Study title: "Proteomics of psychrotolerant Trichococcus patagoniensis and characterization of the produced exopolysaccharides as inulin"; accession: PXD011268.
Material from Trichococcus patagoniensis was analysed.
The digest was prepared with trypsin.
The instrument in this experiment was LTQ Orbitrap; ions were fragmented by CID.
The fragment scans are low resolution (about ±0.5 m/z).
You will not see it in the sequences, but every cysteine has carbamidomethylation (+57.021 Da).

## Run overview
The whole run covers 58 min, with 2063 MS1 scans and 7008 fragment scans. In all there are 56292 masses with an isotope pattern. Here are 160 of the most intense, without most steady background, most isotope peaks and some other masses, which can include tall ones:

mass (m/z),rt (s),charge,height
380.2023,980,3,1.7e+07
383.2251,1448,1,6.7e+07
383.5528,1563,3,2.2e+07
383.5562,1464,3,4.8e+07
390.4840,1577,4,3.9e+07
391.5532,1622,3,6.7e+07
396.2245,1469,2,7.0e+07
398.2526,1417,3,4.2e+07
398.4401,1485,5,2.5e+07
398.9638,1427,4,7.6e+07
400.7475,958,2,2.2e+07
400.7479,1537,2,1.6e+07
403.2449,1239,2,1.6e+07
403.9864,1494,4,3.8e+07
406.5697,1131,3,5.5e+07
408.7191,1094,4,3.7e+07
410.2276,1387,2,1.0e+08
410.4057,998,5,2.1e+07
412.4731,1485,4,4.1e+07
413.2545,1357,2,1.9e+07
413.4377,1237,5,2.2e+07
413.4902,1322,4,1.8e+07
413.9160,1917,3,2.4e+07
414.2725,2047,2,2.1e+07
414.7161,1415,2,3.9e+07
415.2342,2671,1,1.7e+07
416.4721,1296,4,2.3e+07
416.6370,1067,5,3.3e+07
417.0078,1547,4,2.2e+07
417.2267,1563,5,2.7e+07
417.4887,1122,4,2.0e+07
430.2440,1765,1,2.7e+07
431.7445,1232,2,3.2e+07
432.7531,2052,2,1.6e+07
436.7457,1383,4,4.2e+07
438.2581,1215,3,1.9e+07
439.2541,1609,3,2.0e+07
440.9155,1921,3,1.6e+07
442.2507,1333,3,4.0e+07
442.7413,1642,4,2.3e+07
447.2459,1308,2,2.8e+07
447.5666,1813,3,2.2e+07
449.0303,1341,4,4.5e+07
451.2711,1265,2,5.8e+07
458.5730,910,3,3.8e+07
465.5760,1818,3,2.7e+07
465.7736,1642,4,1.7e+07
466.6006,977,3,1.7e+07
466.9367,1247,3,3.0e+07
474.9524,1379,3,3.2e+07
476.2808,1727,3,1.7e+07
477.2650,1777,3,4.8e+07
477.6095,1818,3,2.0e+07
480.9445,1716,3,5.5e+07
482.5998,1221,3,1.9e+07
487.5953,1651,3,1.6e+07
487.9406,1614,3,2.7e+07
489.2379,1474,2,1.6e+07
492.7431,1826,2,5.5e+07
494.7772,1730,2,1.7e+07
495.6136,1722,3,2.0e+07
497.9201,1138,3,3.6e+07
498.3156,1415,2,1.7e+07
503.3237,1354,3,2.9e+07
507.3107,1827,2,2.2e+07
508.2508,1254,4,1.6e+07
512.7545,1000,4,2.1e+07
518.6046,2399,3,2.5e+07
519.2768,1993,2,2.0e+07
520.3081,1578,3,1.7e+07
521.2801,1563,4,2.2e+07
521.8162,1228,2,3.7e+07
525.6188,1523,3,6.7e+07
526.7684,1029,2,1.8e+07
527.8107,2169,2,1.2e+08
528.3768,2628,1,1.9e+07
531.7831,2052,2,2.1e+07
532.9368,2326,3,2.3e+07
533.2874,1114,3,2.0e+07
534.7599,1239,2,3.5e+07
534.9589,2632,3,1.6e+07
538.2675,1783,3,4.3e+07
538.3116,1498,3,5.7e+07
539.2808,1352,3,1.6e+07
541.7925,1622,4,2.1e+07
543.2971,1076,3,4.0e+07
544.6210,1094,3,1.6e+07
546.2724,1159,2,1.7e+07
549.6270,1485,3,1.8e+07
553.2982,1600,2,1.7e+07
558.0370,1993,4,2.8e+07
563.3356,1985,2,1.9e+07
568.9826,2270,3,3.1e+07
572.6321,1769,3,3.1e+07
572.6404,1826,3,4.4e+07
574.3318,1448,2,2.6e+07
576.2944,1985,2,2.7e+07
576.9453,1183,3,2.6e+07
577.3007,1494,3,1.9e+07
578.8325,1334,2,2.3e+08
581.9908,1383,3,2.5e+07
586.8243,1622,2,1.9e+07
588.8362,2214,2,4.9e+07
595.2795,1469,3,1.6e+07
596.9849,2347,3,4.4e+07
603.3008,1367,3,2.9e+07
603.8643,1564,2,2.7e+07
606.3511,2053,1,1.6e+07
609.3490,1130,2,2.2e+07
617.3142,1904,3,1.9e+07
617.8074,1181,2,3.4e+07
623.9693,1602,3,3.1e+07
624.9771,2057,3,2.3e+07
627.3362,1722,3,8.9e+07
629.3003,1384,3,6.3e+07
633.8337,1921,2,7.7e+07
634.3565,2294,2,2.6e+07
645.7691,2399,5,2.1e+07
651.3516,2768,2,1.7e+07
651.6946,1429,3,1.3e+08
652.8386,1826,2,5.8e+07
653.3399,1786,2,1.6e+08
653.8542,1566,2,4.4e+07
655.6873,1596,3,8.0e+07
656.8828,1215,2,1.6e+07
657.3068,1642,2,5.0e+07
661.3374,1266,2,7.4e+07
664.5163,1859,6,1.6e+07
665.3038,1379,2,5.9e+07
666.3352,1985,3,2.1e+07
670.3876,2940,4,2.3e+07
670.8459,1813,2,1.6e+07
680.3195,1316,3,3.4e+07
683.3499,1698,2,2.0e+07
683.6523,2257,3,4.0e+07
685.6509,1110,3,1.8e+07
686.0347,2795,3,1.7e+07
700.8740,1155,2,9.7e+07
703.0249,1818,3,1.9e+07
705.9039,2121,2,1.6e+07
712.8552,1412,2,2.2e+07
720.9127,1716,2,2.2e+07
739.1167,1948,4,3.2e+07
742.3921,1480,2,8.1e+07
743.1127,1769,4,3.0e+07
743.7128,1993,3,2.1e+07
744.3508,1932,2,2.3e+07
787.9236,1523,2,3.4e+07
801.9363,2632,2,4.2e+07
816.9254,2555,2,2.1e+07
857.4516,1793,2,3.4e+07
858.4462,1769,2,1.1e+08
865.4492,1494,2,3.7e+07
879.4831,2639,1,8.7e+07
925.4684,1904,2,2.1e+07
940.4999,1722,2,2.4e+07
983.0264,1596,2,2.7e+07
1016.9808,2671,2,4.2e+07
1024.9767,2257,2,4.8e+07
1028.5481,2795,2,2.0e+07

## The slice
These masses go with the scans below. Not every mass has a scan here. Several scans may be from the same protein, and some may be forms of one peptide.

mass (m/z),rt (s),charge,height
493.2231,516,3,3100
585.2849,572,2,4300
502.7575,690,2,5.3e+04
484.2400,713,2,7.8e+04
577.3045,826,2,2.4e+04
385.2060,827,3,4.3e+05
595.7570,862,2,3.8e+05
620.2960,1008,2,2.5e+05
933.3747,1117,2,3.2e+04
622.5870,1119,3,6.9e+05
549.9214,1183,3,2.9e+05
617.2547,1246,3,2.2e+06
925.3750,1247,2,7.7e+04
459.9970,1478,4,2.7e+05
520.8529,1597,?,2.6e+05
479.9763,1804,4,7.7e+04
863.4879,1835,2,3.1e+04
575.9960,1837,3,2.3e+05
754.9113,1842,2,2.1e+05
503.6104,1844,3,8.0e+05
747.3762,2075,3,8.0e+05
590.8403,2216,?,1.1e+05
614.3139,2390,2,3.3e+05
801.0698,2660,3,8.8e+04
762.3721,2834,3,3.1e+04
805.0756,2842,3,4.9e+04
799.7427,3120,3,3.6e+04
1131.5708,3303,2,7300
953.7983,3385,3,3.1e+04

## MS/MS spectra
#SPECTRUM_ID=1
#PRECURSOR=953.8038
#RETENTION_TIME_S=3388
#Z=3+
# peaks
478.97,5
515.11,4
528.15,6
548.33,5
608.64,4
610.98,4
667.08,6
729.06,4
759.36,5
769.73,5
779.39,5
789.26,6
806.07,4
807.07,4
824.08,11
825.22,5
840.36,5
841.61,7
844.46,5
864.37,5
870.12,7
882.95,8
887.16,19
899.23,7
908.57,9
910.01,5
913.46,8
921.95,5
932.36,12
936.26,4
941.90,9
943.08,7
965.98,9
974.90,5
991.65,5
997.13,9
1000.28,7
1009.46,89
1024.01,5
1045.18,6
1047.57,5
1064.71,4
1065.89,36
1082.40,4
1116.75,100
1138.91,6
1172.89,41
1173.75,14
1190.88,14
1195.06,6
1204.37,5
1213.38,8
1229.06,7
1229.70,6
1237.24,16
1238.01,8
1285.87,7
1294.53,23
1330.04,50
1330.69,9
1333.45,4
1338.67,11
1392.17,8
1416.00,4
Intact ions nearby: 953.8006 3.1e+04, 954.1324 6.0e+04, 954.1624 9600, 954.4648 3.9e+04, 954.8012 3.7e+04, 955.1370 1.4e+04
Assignments:
  844.46 y15++
  965.98 y17++ +NE
  1009.46 y18++ +S
  1065.89 y19++ +L
  1116.75 y20++ +T
  1172.89 y21++ +I
  1294.53 y23++ +NE
  1330.04 y24++ +A
  887.16 y24+++
  515.11 b5
  1047.57 b20++
Possible identities:
1) SIANEITLSNEEDGVAHAIEKWAFQS, probability 99%

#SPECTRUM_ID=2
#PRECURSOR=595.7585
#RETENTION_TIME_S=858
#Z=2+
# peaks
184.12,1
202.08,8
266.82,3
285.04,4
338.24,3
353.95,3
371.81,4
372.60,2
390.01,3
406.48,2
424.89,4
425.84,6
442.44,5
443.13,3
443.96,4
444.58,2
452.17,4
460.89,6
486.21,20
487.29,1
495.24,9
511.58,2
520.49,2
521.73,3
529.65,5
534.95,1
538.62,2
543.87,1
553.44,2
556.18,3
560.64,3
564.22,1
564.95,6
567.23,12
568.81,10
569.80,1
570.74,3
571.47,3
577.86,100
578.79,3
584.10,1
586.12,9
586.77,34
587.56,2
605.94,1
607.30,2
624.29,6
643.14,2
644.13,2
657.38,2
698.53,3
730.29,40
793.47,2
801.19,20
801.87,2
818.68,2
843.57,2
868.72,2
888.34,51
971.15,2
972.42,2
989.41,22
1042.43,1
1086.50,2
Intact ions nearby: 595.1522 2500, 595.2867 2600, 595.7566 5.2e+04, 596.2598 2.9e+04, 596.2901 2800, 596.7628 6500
Assignments:
  338.24 y2 +YR
  452.17 y3 +N
  567.23 y4 +D
  730.29 y5 +Y
  801.19 y6 +A
  888.34 y7 +S
  989.41 y8 +T
  495.24 y8++
  202.08 b2 +NS
  390.01 b4 +TS
  624.29 b6 +AY
  486.21 y8-H2O++
  285.04 b3-H2O
  443.13 b5-H2O
  586.77 precursor-H2O++
Possible identities:
1) NSTSAYDNYR, probability 99%

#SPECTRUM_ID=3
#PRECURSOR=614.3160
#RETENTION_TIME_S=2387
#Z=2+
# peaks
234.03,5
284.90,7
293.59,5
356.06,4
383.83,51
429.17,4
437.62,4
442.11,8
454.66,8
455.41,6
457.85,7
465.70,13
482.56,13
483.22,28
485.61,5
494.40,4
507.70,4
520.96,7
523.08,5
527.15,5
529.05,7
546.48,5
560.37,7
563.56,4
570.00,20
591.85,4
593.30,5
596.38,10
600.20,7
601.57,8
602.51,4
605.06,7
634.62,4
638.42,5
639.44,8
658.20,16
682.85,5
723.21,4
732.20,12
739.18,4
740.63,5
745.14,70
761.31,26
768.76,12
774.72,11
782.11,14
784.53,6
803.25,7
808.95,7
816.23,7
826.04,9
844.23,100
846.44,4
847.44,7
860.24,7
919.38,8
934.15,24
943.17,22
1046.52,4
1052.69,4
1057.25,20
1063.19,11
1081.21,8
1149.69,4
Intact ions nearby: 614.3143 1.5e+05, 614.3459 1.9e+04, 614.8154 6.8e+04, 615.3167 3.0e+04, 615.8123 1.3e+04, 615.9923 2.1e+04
Assignments:
  658.20 y5
  745.14 y6 +S
  844.23 y7 +V
  943.17 y8 +V
  1057.25 y9 +N
  529.05 y9++
  284.90 b3 +GIN
  383.83 b4 +V
  483.22 b5 +V
  570.00 b6 +S
  934.15 b9 +CFG
  1081.21 b10 +F
  826.04 y7-H2O
  860.24 b8-NH3
  1063.19 b10-H2O
  356.06 a4
Possible identities:
1) GINVVSCFGFK, probability 99%

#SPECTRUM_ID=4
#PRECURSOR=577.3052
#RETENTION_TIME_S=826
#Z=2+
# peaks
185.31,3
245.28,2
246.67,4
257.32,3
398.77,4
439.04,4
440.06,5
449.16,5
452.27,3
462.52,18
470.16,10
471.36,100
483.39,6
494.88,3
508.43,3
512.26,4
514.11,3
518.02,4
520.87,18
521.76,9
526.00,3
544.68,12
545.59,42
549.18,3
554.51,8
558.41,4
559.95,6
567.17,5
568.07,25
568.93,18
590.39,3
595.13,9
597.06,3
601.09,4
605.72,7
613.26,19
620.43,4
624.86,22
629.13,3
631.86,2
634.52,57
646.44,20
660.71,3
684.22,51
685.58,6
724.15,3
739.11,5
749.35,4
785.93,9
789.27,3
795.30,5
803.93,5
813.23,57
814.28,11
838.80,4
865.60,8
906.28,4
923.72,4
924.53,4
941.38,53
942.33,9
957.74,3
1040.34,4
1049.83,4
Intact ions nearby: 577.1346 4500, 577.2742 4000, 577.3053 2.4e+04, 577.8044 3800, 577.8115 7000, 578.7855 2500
Assignments:
  684.22 y5
  813.23 y6 +E
  941.38 y7 +K
  471.36 y7++
  1040.34 y8 +V
  520.87 y8++
  470.16 b4
  865.60 b7 +TM[Oxidation]F
  795.30 y6-H2O
  452.27 b4-H2O
  568.07 precursor-H2O++
  814.28 y6 13C
  942.33 y7 13C
Possible identities:
1) IVKETM[Oxidation]FNR, probability 98%

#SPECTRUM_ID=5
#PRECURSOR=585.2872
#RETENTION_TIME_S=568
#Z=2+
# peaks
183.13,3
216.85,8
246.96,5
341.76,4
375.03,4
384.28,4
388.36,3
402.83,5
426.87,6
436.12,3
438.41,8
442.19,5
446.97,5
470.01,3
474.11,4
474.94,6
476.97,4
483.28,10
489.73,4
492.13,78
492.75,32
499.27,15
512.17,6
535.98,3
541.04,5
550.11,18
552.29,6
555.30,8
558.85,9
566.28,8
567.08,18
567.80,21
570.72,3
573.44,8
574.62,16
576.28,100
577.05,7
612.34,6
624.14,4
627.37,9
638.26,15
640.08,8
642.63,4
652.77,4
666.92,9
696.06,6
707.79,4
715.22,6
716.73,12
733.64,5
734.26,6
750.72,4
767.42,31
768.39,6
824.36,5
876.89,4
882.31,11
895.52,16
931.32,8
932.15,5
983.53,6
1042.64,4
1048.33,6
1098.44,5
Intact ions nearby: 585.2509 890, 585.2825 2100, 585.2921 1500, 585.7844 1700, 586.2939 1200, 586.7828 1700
Assignments:
  438.41 y3 +YKK
  638.26 y5 +TV
  767.42 y6 +E
  384.28 y6++
  882.31 y7 +D
  983.53 y8 +T
  492.13 y8++
  1098.44 y9 +D
  550.11 y9++
  895.52 b8
  483.28 y8-H2O++
  576.28 precursor-H2O++
  768.39 y6 13C
Possible identities:
1) ADTDETVYKK, probability 99%

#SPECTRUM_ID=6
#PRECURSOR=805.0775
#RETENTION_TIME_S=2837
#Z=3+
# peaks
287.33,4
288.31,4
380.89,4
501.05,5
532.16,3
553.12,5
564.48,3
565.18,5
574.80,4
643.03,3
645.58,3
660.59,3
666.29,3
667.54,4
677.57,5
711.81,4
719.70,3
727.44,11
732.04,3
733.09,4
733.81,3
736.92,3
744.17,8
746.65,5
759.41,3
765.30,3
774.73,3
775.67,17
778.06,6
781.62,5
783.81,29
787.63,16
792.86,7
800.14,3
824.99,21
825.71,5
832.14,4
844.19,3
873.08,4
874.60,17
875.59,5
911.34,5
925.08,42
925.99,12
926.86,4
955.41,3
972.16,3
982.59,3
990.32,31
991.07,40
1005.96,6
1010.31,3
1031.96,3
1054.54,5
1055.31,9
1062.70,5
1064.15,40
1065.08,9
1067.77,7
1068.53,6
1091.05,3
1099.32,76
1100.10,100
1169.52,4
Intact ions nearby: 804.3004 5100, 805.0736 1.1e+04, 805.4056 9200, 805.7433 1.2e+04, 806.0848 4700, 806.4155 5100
Assignments:
  288.31 y2 +LR
  732.04 y12++
  775.67 y13++ +S
  824.99 y14++ +V
  874.60 y15++ +V
  925.08 y16++ +T
  1064.15 y18++ +M[Oxidation]M
  1099.32 y19++ +A
  287.33 b3 +SQA
  565.18 b5 +M[Oxidation]M
  666.29 b6 +T
  765.30 b7 +V
  727.44 y19-H2O+++
  990.32 y17++ or b18-H2O++
  1055.31 y18-H2O++ or b19-NH3++
Possible identities:
1) SQAM[Oxidation]MTVVSQTEIAKDIFELR, probability 85%
2) SQAMM[Oxidation]TVVSQTEIAKDIFELR, probability 10%

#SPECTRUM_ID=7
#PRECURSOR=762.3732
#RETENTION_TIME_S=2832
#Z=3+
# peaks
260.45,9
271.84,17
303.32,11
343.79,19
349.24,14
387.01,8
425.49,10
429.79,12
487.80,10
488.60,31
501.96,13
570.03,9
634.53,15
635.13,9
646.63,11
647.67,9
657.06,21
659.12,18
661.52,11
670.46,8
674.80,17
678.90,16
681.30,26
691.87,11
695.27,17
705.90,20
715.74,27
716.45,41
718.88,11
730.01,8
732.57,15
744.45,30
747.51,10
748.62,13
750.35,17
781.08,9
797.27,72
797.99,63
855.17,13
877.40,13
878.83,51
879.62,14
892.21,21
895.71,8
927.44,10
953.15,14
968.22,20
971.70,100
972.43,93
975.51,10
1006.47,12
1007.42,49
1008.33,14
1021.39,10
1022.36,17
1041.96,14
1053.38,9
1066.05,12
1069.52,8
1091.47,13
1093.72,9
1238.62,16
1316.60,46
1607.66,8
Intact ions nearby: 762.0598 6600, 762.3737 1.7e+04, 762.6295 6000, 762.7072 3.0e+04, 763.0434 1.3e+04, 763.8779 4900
Assignments:
  303.32 y2 +KR
  975.51 y8
  488.60 y8++
  1316.60 y11 +PED
  659.12 y11++
  715.74 y12++ +N
  797.27 y13++ +Y
  878.83 y14++ +Y
  971.70 y15++ +W
  1021.39 y16++ +V
  1607.66 b13
  927.44 b15++ +FV
  695.27 b11-H2O++
Possible identities:
1) WGVWYYNPEDPSIFVEKR, probability 99%

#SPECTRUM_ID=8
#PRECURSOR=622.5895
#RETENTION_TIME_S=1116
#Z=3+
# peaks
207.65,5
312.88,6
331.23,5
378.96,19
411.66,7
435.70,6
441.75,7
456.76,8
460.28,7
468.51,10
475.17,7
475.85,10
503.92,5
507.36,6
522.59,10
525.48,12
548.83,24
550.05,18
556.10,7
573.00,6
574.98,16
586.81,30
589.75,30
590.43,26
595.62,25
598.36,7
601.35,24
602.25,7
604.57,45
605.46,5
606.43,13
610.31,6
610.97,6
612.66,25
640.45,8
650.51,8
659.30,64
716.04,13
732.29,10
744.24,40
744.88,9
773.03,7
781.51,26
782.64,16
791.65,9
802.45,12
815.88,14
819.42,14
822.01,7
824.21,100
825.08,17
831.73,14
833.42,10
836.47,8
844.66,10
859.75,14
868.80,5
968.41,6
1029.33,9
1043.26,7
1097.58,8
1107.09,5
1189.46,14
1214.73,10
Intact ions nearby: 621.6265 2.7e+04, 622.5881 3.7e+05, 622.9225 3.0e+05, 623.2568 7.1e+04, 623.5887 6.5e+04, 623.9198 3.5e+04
Assignments:
  1029.33 y8
  1189.46 y9 +C
  595.62 y9++
  659.30 y11++ +GA
  716.04 y12++ +I
  744.24 y13++ +G
  824.21 y14++ +C
  859.75 y15++ +A
  378.96 b3 +M[Oxidation]AC
Possible identities:
1) M[Oxidation]ACGIGACYGCVCDKK, probability 99%

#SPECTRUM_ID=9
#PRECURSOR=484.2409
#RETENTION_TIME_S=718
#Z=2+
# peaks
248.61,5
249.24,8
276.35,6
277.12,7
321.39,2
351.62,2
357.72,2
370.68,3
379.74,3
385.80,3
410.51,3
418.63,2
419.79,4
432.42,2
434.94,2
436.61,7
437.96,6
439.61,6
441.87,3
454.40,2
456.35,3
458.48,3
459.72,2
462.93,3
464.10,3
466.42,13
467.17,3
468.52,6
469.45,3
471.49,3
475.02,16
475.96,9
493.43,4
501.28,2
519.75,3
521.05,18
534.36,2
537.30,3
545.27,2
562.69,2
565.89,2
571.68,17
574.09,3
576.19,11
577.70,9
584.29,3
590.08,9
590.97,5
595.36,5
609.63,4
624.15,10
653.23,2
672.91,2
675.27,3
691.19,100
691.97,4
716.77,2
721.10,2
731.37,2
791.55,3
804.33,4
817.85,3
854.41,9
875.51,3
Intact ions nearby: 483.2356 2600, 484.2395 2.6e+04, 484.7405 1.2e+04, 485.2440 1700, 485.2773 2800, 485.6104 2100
Assignments:
  576.19 y6
  691.19 y7 +D
  854.41 y8 +Y
  277.12 b2 +IY
  475.02 precursor-H2O++
Possible identities:
1) IYDAKEASA, probability 99%

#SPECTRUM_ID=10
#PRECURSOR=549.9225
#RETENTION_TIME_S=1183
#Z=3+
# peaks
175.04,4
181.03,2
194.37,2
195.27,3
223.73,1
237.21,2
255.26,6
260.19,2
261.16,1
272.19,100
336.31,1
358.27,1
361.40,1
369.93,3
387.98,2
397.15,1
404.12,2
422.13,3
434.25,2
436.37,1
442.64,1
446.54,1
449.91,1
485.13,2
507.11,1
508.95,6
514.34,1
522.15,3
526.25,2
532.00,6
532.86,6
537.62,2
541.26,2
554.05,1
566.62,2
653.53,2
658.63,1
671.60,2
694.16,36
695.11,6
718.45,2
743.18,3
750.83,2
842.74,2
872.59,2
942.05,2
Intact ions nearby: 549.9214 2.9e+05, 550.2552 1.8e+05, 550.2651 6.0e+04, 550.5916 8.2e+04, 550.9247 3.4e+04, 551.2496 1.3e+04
Assignments: -
Possible identities: none found

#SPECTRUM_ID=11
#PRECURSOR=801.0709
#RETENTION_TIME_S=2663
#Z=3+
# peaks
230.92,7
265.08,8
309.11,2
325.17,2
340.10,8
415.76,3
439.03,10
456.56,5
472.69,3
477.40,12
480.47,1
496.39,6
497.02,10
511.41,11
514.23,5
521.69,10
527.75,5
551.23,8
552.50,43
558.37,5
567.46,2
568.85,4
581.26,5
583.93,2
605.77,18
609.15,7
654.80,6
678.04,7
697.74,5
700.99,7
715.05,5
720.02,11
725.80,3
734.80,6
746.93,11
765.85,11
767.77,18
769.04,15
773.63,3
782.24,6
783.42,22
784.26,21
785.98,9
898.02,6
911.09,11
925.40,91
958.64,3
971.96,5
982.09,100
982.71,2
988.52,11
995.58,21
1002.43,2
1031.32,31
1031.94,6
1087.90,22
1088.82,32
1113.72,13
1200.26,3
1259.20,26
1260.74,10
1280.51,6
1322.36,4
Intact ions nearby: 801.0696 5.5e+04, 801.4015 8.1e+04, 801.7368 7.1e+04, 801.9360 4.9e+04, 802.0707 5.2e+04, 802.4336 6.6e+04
Assignments:
  925.40 y16++
  982.09 y17++ +I
  1031.32 y18++ +V
  1087.90 y19++ +L
  725.80 y19+++
  340.10 b3 +ILL
  552.50 b5 +VI
  477.40 b9++
  767.77 b14++
Possible identities:
1) ILLVIGPCSAHDEEAVMEYVR, probability 99%

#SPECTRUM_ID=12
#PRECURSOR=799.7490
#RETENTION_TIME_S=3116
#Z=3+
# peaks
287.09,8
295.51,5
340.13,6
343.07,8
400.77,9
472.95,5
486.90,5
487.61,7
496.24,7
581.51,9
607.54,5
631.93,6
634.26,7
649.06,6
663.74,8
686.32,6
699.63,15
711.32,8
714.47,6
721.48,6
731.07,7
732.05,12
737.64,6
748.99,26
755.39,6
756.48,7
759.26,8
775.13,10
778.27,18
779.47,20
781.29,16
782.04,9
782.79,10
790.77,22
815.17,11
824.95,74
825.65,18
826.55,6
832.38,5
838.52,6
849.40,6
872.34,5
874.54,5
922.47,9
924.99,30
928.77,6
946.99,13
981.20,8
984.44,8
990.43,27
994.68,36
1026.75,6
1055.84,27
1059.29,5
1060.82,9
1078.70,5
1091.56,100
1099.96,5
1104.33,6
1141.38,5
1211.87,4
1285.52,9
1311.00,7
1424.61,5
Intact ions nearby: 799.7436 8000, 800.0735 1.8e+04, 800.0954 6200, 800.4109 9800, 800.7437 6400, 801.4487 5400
Relative to scan 6, this peptide measures about 15.99 Da lighter. The peaks in common include that scan's b3, y12++, y14++, y15++ and y16++. Shifted by that mass, divided by the ion's charge: scan 6's y19++ to 1091.56.
Assignments:
  496.24 y8++
  732.05 y12++
  824.95 y14++ +VS
  874.54 y15++ +V
  924.99 y16++ +T
  990.43 y17++ +M
  1091.56 y19++ +AM
  287.09 b3 +SQA
  1055.84 b19++ or y18++
Possible identities:
1) SQAMMTVVSQTEIAKDIFELR, probability 99%

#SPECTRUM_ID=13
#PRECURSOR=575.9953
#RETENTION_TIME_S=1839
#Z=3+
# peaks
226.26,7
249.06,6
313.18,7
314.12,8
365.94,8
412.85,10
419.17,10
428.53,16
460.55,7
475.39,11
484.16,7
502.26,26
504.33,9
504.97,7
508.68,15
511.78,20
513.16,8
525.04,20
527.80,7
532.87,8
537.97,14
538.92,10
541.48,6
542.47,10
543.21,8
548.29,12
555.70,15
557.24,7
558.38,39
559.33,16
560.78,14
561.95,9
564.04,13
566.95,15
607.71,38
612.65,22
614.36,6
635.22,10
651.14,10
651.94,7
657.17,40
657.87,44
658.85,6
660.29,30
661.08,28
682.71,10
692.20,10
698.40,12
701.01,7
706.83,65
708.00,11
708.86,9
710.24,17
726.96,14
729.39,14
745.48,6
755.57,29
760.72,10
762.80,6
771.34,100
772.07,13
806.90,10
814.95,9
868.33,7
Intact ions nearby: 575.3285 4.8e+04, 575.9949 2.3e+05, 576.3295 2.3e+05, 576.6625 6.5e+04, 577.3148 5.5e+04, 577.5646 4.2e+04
Assignments:
  502.26 y4
  729.39 y6 +NL
  543.21 y9++ +EKV
  607.71 y10++ +E
  657.17 y11++ +V
  706.83 y12++ +V
  771.34 y13++ +E
  314.12 b3 +ALE
  660.29 b12-H2O++
Possible identities:
1) ALEVVEEKVNLINQK, probability 99%

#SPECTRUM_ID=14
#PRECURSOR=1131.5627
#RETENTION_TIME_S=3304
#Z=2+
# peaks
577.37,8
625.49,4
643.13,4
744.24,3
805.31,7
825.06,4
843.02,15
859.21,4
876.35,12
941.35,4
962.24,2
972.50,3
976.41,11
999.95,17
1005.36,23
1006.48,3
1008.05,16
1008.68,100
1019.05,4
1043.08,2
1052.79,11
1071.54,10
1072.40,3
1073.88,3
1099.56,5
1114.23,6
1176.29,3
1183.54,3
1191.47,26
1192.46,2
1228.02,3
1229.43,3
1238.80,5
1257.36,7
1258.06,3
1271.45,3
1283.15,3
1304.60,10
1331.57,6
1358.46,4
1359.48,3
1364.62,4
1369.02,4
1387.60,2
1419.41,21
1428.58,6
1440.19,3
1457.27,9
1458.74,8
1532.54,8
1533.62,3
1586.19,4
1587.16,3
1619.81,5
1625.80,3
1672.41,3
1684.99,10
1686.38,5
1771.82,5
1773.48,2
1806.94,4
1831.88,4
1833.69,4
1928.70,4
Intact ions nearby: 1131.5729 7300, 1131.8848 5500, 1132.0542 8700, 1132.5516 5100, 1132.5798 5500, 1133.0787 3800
Assignments:
  577.37 y5
  805.31 y7 +EV
  876.35 y8 +A
  1005.36 y9 +E
  1191.47 y10 +W
  1304.60 y11 +I
  1419.41 y12 +D
  1532.54 y13 +L
  1619.81 y14 +S
  1008.68 y18++
  643.13 b6
  1071.54 b10
  999.95 y18-H2O++ or y18-NH3++
  1006.48 y9 13C
  1072.40 b10 13C
  1192.46 y10 13C
  1533.62 y13 13C
Possible identities:
1) FVPLDASLDIWEAEVM[Oxidation]GEPK, probability 99%

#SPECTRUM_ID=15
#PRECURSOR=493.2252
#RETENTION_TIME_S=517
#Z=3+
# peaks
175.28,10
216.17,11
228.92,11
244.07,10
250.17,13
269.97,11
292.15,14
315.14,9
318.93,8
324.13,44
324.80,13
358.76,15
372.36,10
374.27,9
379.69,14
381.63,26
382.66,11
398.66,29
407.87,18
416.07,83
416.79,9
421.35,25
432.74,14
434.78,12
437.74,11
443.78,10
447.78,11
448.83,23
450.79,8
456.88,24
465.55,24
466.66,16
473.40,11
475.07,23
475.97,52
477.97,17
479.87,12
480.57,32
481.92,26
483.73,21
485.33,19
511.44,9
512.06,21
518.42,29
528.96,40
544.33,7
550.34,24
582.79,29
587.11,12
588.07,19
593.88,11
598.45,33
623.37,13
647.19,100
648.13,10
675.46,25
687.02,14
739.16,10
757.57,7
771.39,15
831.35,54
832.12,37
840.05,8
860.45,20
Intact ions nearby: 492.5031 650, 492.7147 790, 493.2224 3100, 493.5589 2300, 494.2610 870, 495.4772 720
Assignments:
  175.28 y1 +R
  421.35 y3 +VM[Oxidation]
  550.34 y4 +E
  647.19 y5 +P
  324.13 y5++
  381.63 y6++ +D
  216.17 b2 +SK
  358.76 b6++
  831.35 b7 +D
  416.07 b7++
  528.96 b9++ +PE
  648.13 y5 13C
Possible identities:
1) SKDQQEDPEVM[Oxidation]R, probability 99%

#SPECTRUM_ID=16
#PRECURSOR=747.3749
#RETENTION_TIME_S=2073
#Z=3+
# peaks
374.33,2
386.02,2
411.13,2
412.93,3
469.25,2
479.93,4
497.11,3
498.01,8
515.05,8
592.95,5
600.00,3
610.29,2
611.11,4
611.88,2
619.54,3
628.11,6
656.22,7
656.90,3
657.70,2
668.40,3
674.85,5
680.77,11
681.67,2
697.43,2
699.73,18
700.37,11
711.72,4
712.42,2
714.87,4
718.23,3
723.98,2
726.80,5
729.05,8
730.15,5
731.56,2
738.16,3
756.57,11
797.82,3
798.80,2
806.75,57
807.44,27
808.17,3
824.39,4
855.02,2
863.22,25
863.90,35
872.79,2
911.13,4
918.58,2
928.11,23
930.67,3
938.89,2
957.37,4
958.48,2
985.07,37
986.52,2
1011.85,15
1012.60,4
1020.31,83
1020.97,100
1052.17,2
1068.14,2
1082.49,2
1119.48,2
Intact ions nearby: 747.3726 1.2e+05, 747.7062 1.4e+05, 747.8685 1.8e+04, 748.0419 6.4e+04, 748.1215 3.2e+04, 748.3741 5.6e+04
Against scan 1, the neutral mass is about 619.29 Da lighter. The peaks in common include scan 1's b5. Moved by the same mass, divided by the ion's charge: that scan's y17++ to 656.22 (y12++ here), y19++ to 756.57 (y14++ here), y20++ to 806.75 (y15++ here), y23++ to 985.07 (y18++ here), y24+++ to 680.77 (y19+++ here).
Assignments:
  668.40 y6
  656.22 y12++
  756.57 y14++ +LS
  806.75 y15++ +T
  863.90 y16++ +I
  928.11 y17++ +E
  985.07 y18++ +N
  1020.97 y19++ +A
  680.77 y19+++
  386.02 b4
  515.05 b5 +E
  628.11 b6 +I
  497.11 b5-H2O
  498.01 b5-NH3
  611.11 b6-NH3
  699.73 y13++ or b13-H2O++
  1011.85 y19-NH3++ or y19-H2O++
Possible identities:
1) SIANEITLSNEEDGVAHAIEK, probability 99%

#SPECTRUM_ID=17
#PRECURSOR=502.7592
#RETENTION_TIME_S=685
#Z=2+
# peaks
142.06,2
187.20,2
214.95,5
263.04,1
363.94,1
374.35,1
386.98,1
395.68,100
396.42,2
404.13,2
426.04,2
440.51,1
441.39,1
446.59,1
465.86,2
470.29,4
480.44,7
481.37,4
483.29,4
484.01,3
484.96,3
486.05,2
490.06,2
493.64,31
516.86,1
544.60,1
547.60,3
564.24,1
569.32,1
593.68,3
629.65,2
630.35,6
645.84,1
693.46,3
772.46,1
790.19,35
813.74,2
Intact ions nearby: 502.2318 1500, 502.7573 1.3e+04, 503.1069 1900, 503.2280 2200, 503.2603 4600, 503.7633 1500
Assignments:
  790.19 y7
  395.68 y7++
  214.95 b2 +LT
  493.64 precursor-H2O++
Possible identities:
1) LTPEQAAM[Oxidation]K, probability 99%

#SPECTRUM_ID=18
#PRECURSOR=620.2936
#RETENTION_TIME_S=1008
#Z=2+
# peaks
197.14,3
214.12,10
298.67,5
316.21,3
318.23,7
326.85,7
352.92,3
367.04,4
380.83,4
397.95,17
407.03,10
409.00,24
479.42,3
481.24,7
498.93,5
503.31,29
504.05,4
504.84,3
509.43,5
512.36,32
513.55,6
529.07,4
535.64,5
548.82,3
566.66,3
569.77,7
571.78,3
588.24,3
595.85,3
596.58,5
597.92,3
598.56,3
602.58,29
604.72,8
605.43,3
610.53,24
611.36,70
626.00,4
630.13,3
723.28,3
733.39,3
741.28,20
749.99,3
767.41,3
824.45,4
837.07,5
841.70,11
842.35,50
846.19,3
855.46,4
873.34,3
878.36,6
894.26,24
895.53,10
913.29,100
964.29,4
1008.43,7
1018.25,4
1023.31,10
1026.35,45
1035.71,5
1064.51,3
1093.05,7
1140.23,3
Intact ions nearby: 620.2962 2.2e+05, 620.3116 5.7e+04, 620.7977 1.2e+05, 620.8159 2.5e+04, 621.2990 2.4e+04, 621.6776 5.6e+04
Assignments:
  367.04 y3 +YGK
  741.28 y7
  842.35 y8 +T
  913.29 y9 +A
  1026.35 y10 +I
  214.12 b2 +VN
  397.95 b4 +IA
  873.34 b9
  723.28 y7-H2O
  197.14 b2-NH3
  481.24 b5-H2O
  1018.25 b10-H2O
  611.36 precursor-H2O++
Possible identities:
1) VNIATDDGSYGK, probability 99%

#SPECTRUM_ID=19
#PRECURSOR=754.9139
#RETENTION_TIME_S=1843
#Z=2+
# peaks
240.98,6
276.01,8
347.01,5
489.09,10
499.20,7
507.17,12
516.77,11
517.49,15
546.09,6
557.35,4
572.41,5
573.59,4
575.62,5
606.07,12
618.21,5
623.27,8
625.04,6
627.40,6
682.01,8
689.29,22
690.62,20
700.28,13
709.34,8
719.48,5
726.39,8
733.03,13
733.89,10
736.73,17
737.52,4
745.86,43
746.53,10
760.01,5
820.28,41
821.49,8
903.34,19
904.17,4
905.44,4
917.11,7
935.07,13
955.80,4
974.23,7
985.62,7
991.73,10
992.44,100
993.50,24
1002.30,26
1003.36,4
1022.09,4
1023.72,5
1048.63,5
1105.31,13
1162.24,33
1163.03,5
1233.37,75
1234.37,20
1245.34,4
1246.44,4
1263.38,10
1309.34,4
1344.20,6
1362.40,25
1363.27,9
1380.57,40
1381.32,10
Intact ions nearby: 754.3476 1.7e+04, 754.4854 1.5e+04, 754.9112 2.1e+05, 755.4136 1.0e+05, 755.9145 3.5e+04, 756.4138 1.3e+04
Assignments:
  507.17 y4
  606.07 y5 +V
  820.28 y7 +TI
  935.07 y8 +D
  992.44 y9 +G
  1105.31 y10 +I
  1162.24 y11 +G
  1233.37 y12 +A
  1380.57 y13 +F
  690.62 y13++
  276.01 b2 +KF
  689.29 b7
  903.34 b9 +TI
  1002.30 b10 +V
  1263.38 b12 +CT
  1362.40 b13 +V
  917.11 y8-H2O
  499.20 b5-H2O
  1245.34 b12-H2O
  546.09 a6
  489.09 a5 or y4-H2O
  745.86 precursor-H2O++
  746.53 precursor-NH3++
  904.17 b9 13C
  993.50 y9 13C
  1003.36 b10 13C
  1234.37 y12 13C
  1363.27 b13 13C
Possible identities:
1) KFAGIGDTIVCTVK, probability 99%

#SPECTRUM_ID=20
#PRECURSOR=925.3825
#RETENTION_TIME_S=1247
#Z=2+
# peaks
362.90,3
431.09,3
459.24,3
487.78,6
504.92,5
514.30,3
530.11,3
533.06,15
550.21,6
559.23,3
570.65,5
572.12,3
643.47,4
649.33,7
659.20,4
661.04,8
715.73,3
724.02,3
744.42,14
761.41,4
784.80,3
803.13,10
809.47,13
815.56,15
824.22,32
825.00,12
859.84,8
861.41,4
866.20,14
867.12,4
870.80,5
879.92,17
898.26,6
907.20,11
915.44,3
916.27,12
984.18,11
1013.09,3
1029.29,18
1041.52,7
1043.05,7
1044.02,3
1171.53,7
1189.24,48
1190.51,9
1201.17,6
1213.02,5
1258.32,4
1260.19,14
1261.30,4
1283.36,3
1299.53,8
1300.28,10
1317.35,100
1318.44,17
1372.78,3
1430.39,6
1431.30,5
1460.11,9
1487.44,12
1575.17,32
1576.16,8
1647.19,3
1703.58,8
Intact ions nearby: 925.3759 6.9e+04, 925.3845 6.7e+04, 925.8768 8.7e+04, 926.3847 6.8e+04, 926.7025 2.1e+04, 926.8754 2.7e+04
Against scan 8, the neutral mass is about 16.00 Da lighter. Shared peaks include scan 8's y8, y9, y11++, y12++, y13++, y14++ and y15++. Moved by the same mass: scan 8's b3 to 362.90.
Assignments:
  550.21 y4
  649.33 y5 +V
  866.20 y7 +GC
  1029.29 y8 +Y
  1189.24 y9 +C
  1260.19 y10 +A
  1317.35 y11 +G
  659.20 y11++
  1430.39 y12 +I
  715.73 y12++
  1487.44 y13 +G
  744.42 y13++
  824.22 y14++ +C
  859.84 y15++ +A
  362.90 b3 +MAC
  533.06 b5 +GI
  661.04 b7 +GA
  984.18 b9 +CY
  1201.17 b11 +GC
  1300.28 b12 +V
  1575.17 b14 +CD
  1703.58 b15 +K
  572.12 b6-H2O
  803.13 b8-H2O
  916.27 precursor-H2O++
  867.12 y7 13C
  1261.30 y10 13C
  1318.44 y11 13C
  1431.30 y12 13C
  1576.16 b14 13C
Possible identities:
1) MACGIGACYGCVCDKK, probability 99%

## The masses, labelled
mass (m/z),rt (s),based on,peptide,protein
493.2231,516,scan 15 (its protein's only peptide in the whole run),SKDQQEDPEVM[Oxidation]R,"7, 8-dihydropterin-6-yl-methyl-4-(Beta-D-ribofuranosyl)aminobenzene 5'-phosphate synthase (A0A2T5IL12) (rests on one peptide)"
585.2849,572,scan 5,ADTDETVYKK,Cof subfamily protein (Haloacid dehalogenase superfamily)/HAD superfamily hydrolase (TIGR01484 family) (A0A2T5IQH3)
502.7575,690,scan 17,LTPEQAAM[Oxidation]K,Phospho-2-dehydro-3-deoxyheptonate aldolase (A0A2T5IJ43)
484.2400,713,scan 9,IYDAKEASA,Glycosyltransferase involved in cell wall biosynthesis (A0A2T5IQE9)
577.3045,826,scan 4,IVKETM[Oxidation]FNR,Phospho-2-dehydro-3-deoxyheptonate aldolase (A0A2T5IJ43)
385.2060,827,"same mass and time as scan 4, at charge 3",IVKETM[Oxidation]FNR,Phospho-2-dehydro-3-deoxyheptonate aldolase (A0A2T5IJ43)
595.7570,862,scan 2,NSTSAYDNYR,pyrK
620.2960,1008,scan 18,VNIATDDGSYGK,pyrK
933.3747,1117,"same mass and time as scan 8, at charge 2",M[Oxidation]ACGIGACYGCVCDKK,pyrK
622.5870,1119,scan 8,M[Oxidation]ACGIGACYGCVCDKK,pyrK
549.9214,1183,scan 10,unknown,-
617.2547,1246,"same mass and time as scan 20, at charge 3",MACGIGACYGCVCDKK,pyrK
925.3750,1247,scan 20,MACGIGACYGCVCDKK,pyrK
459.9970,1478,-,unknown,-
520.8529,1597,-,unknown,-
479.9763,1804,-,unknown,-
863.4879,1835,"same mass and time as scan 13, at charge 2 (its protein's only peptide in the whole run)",ALEVVEEKVNLINQK,UDP-glucose 6-dehydrogenase (A0A2T5IQ34) (rests on one peptide)
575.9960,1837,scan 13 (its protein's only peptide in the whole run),ALEVVEEKVNLINQK,UDP-glucose 6-dehydrogenase (A0A2T5IQ34) (rests on one peptide)
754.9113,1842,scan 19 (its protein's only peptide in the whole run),KFAGIGDTIVCTVK,rplN (rests on one peptide)
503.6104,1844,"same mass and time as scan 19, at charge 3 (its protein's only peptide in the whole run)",KFAGIGDTIVCTVK,rplN (rests on one peptide)
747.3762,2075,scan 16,SIANEITLSNEEDGVAHAIEK,Cof subfamily protein (Haloacid dehalogenase superfamily)/HAD superfamily hydrolase (TIGR01484 family) (A0A2T5IQH3)
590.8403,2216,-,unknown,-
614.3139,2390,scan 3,GINVVSCFGFK,pyrK
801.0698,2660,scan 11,ILLVIGPCSAHDEEAVMEYVR,Phospho-2-dehydro-3-deoxyheptonate aldolase (A0A2T5IJ43)
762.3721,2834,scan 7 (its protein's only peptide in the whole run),WGVWYYNPEDPSIFVEKR,Putative membrane protein (A0A2T5IN40) (rests on one peptide)
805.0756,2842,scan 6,SQAM[Oxidation]MTVVSQTEIAKDIFELR (site uncertain),pyrK
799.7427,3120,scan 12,SQAMMTVVSQTEIAKDIFELR,pyrK
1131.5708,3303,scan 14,FVPLDASLDIWEAEVM[Oxidation]GEPK,Glycosyltransferase involved in cell wall biosynthesis (A0A2T5IQE9)
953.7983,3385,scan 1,SIANEITLSNEEDGVAHAIEKWAFQS,Cof subfamily protein (Haloacid dehalogenase superfamily)/HAD superfamily hydrolase (TIGR01484 family) (A0A2T5IQH3)

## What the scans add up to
- Scans 1, 5 and 16: 3 peptides of Cof subfamily protein (Haloacid dehalogenase superfamily)/HAD superfamily hydrolase (TIGR01484 family) (C8U37_102174, A0A2T5IQH3). These scans cover residues 83-92 and 252-277 of its 277 residues.
- Scans 2, 3, 6, 8, 12, 18 and 20: 5 peptides of Dihydroorotate dehydrogenase B (NAD(+)), electron transfer subunit (pyrK, A0A2T5IL16). These scans cover residues 2-22, 132-142, 159-170 and 218-243 of its 258 residues.
- Scans 4, 11 and 17: 3 peptides of Phospho-2-dehydro-3-deoxyheptonate aldolase (C8U37_11281, A0A2T5IJ43). These scans cover residues 21-29, 47-67 and 278-286 of its 342 residues.
- Scans 9 and 14: 2 peptides of Glycosyltransferase involved in cell wall biosynthesis (C8U37_102146, A0A2T5IQE9). These scans cover residues 318-337 and 360-368 of its 368 residues.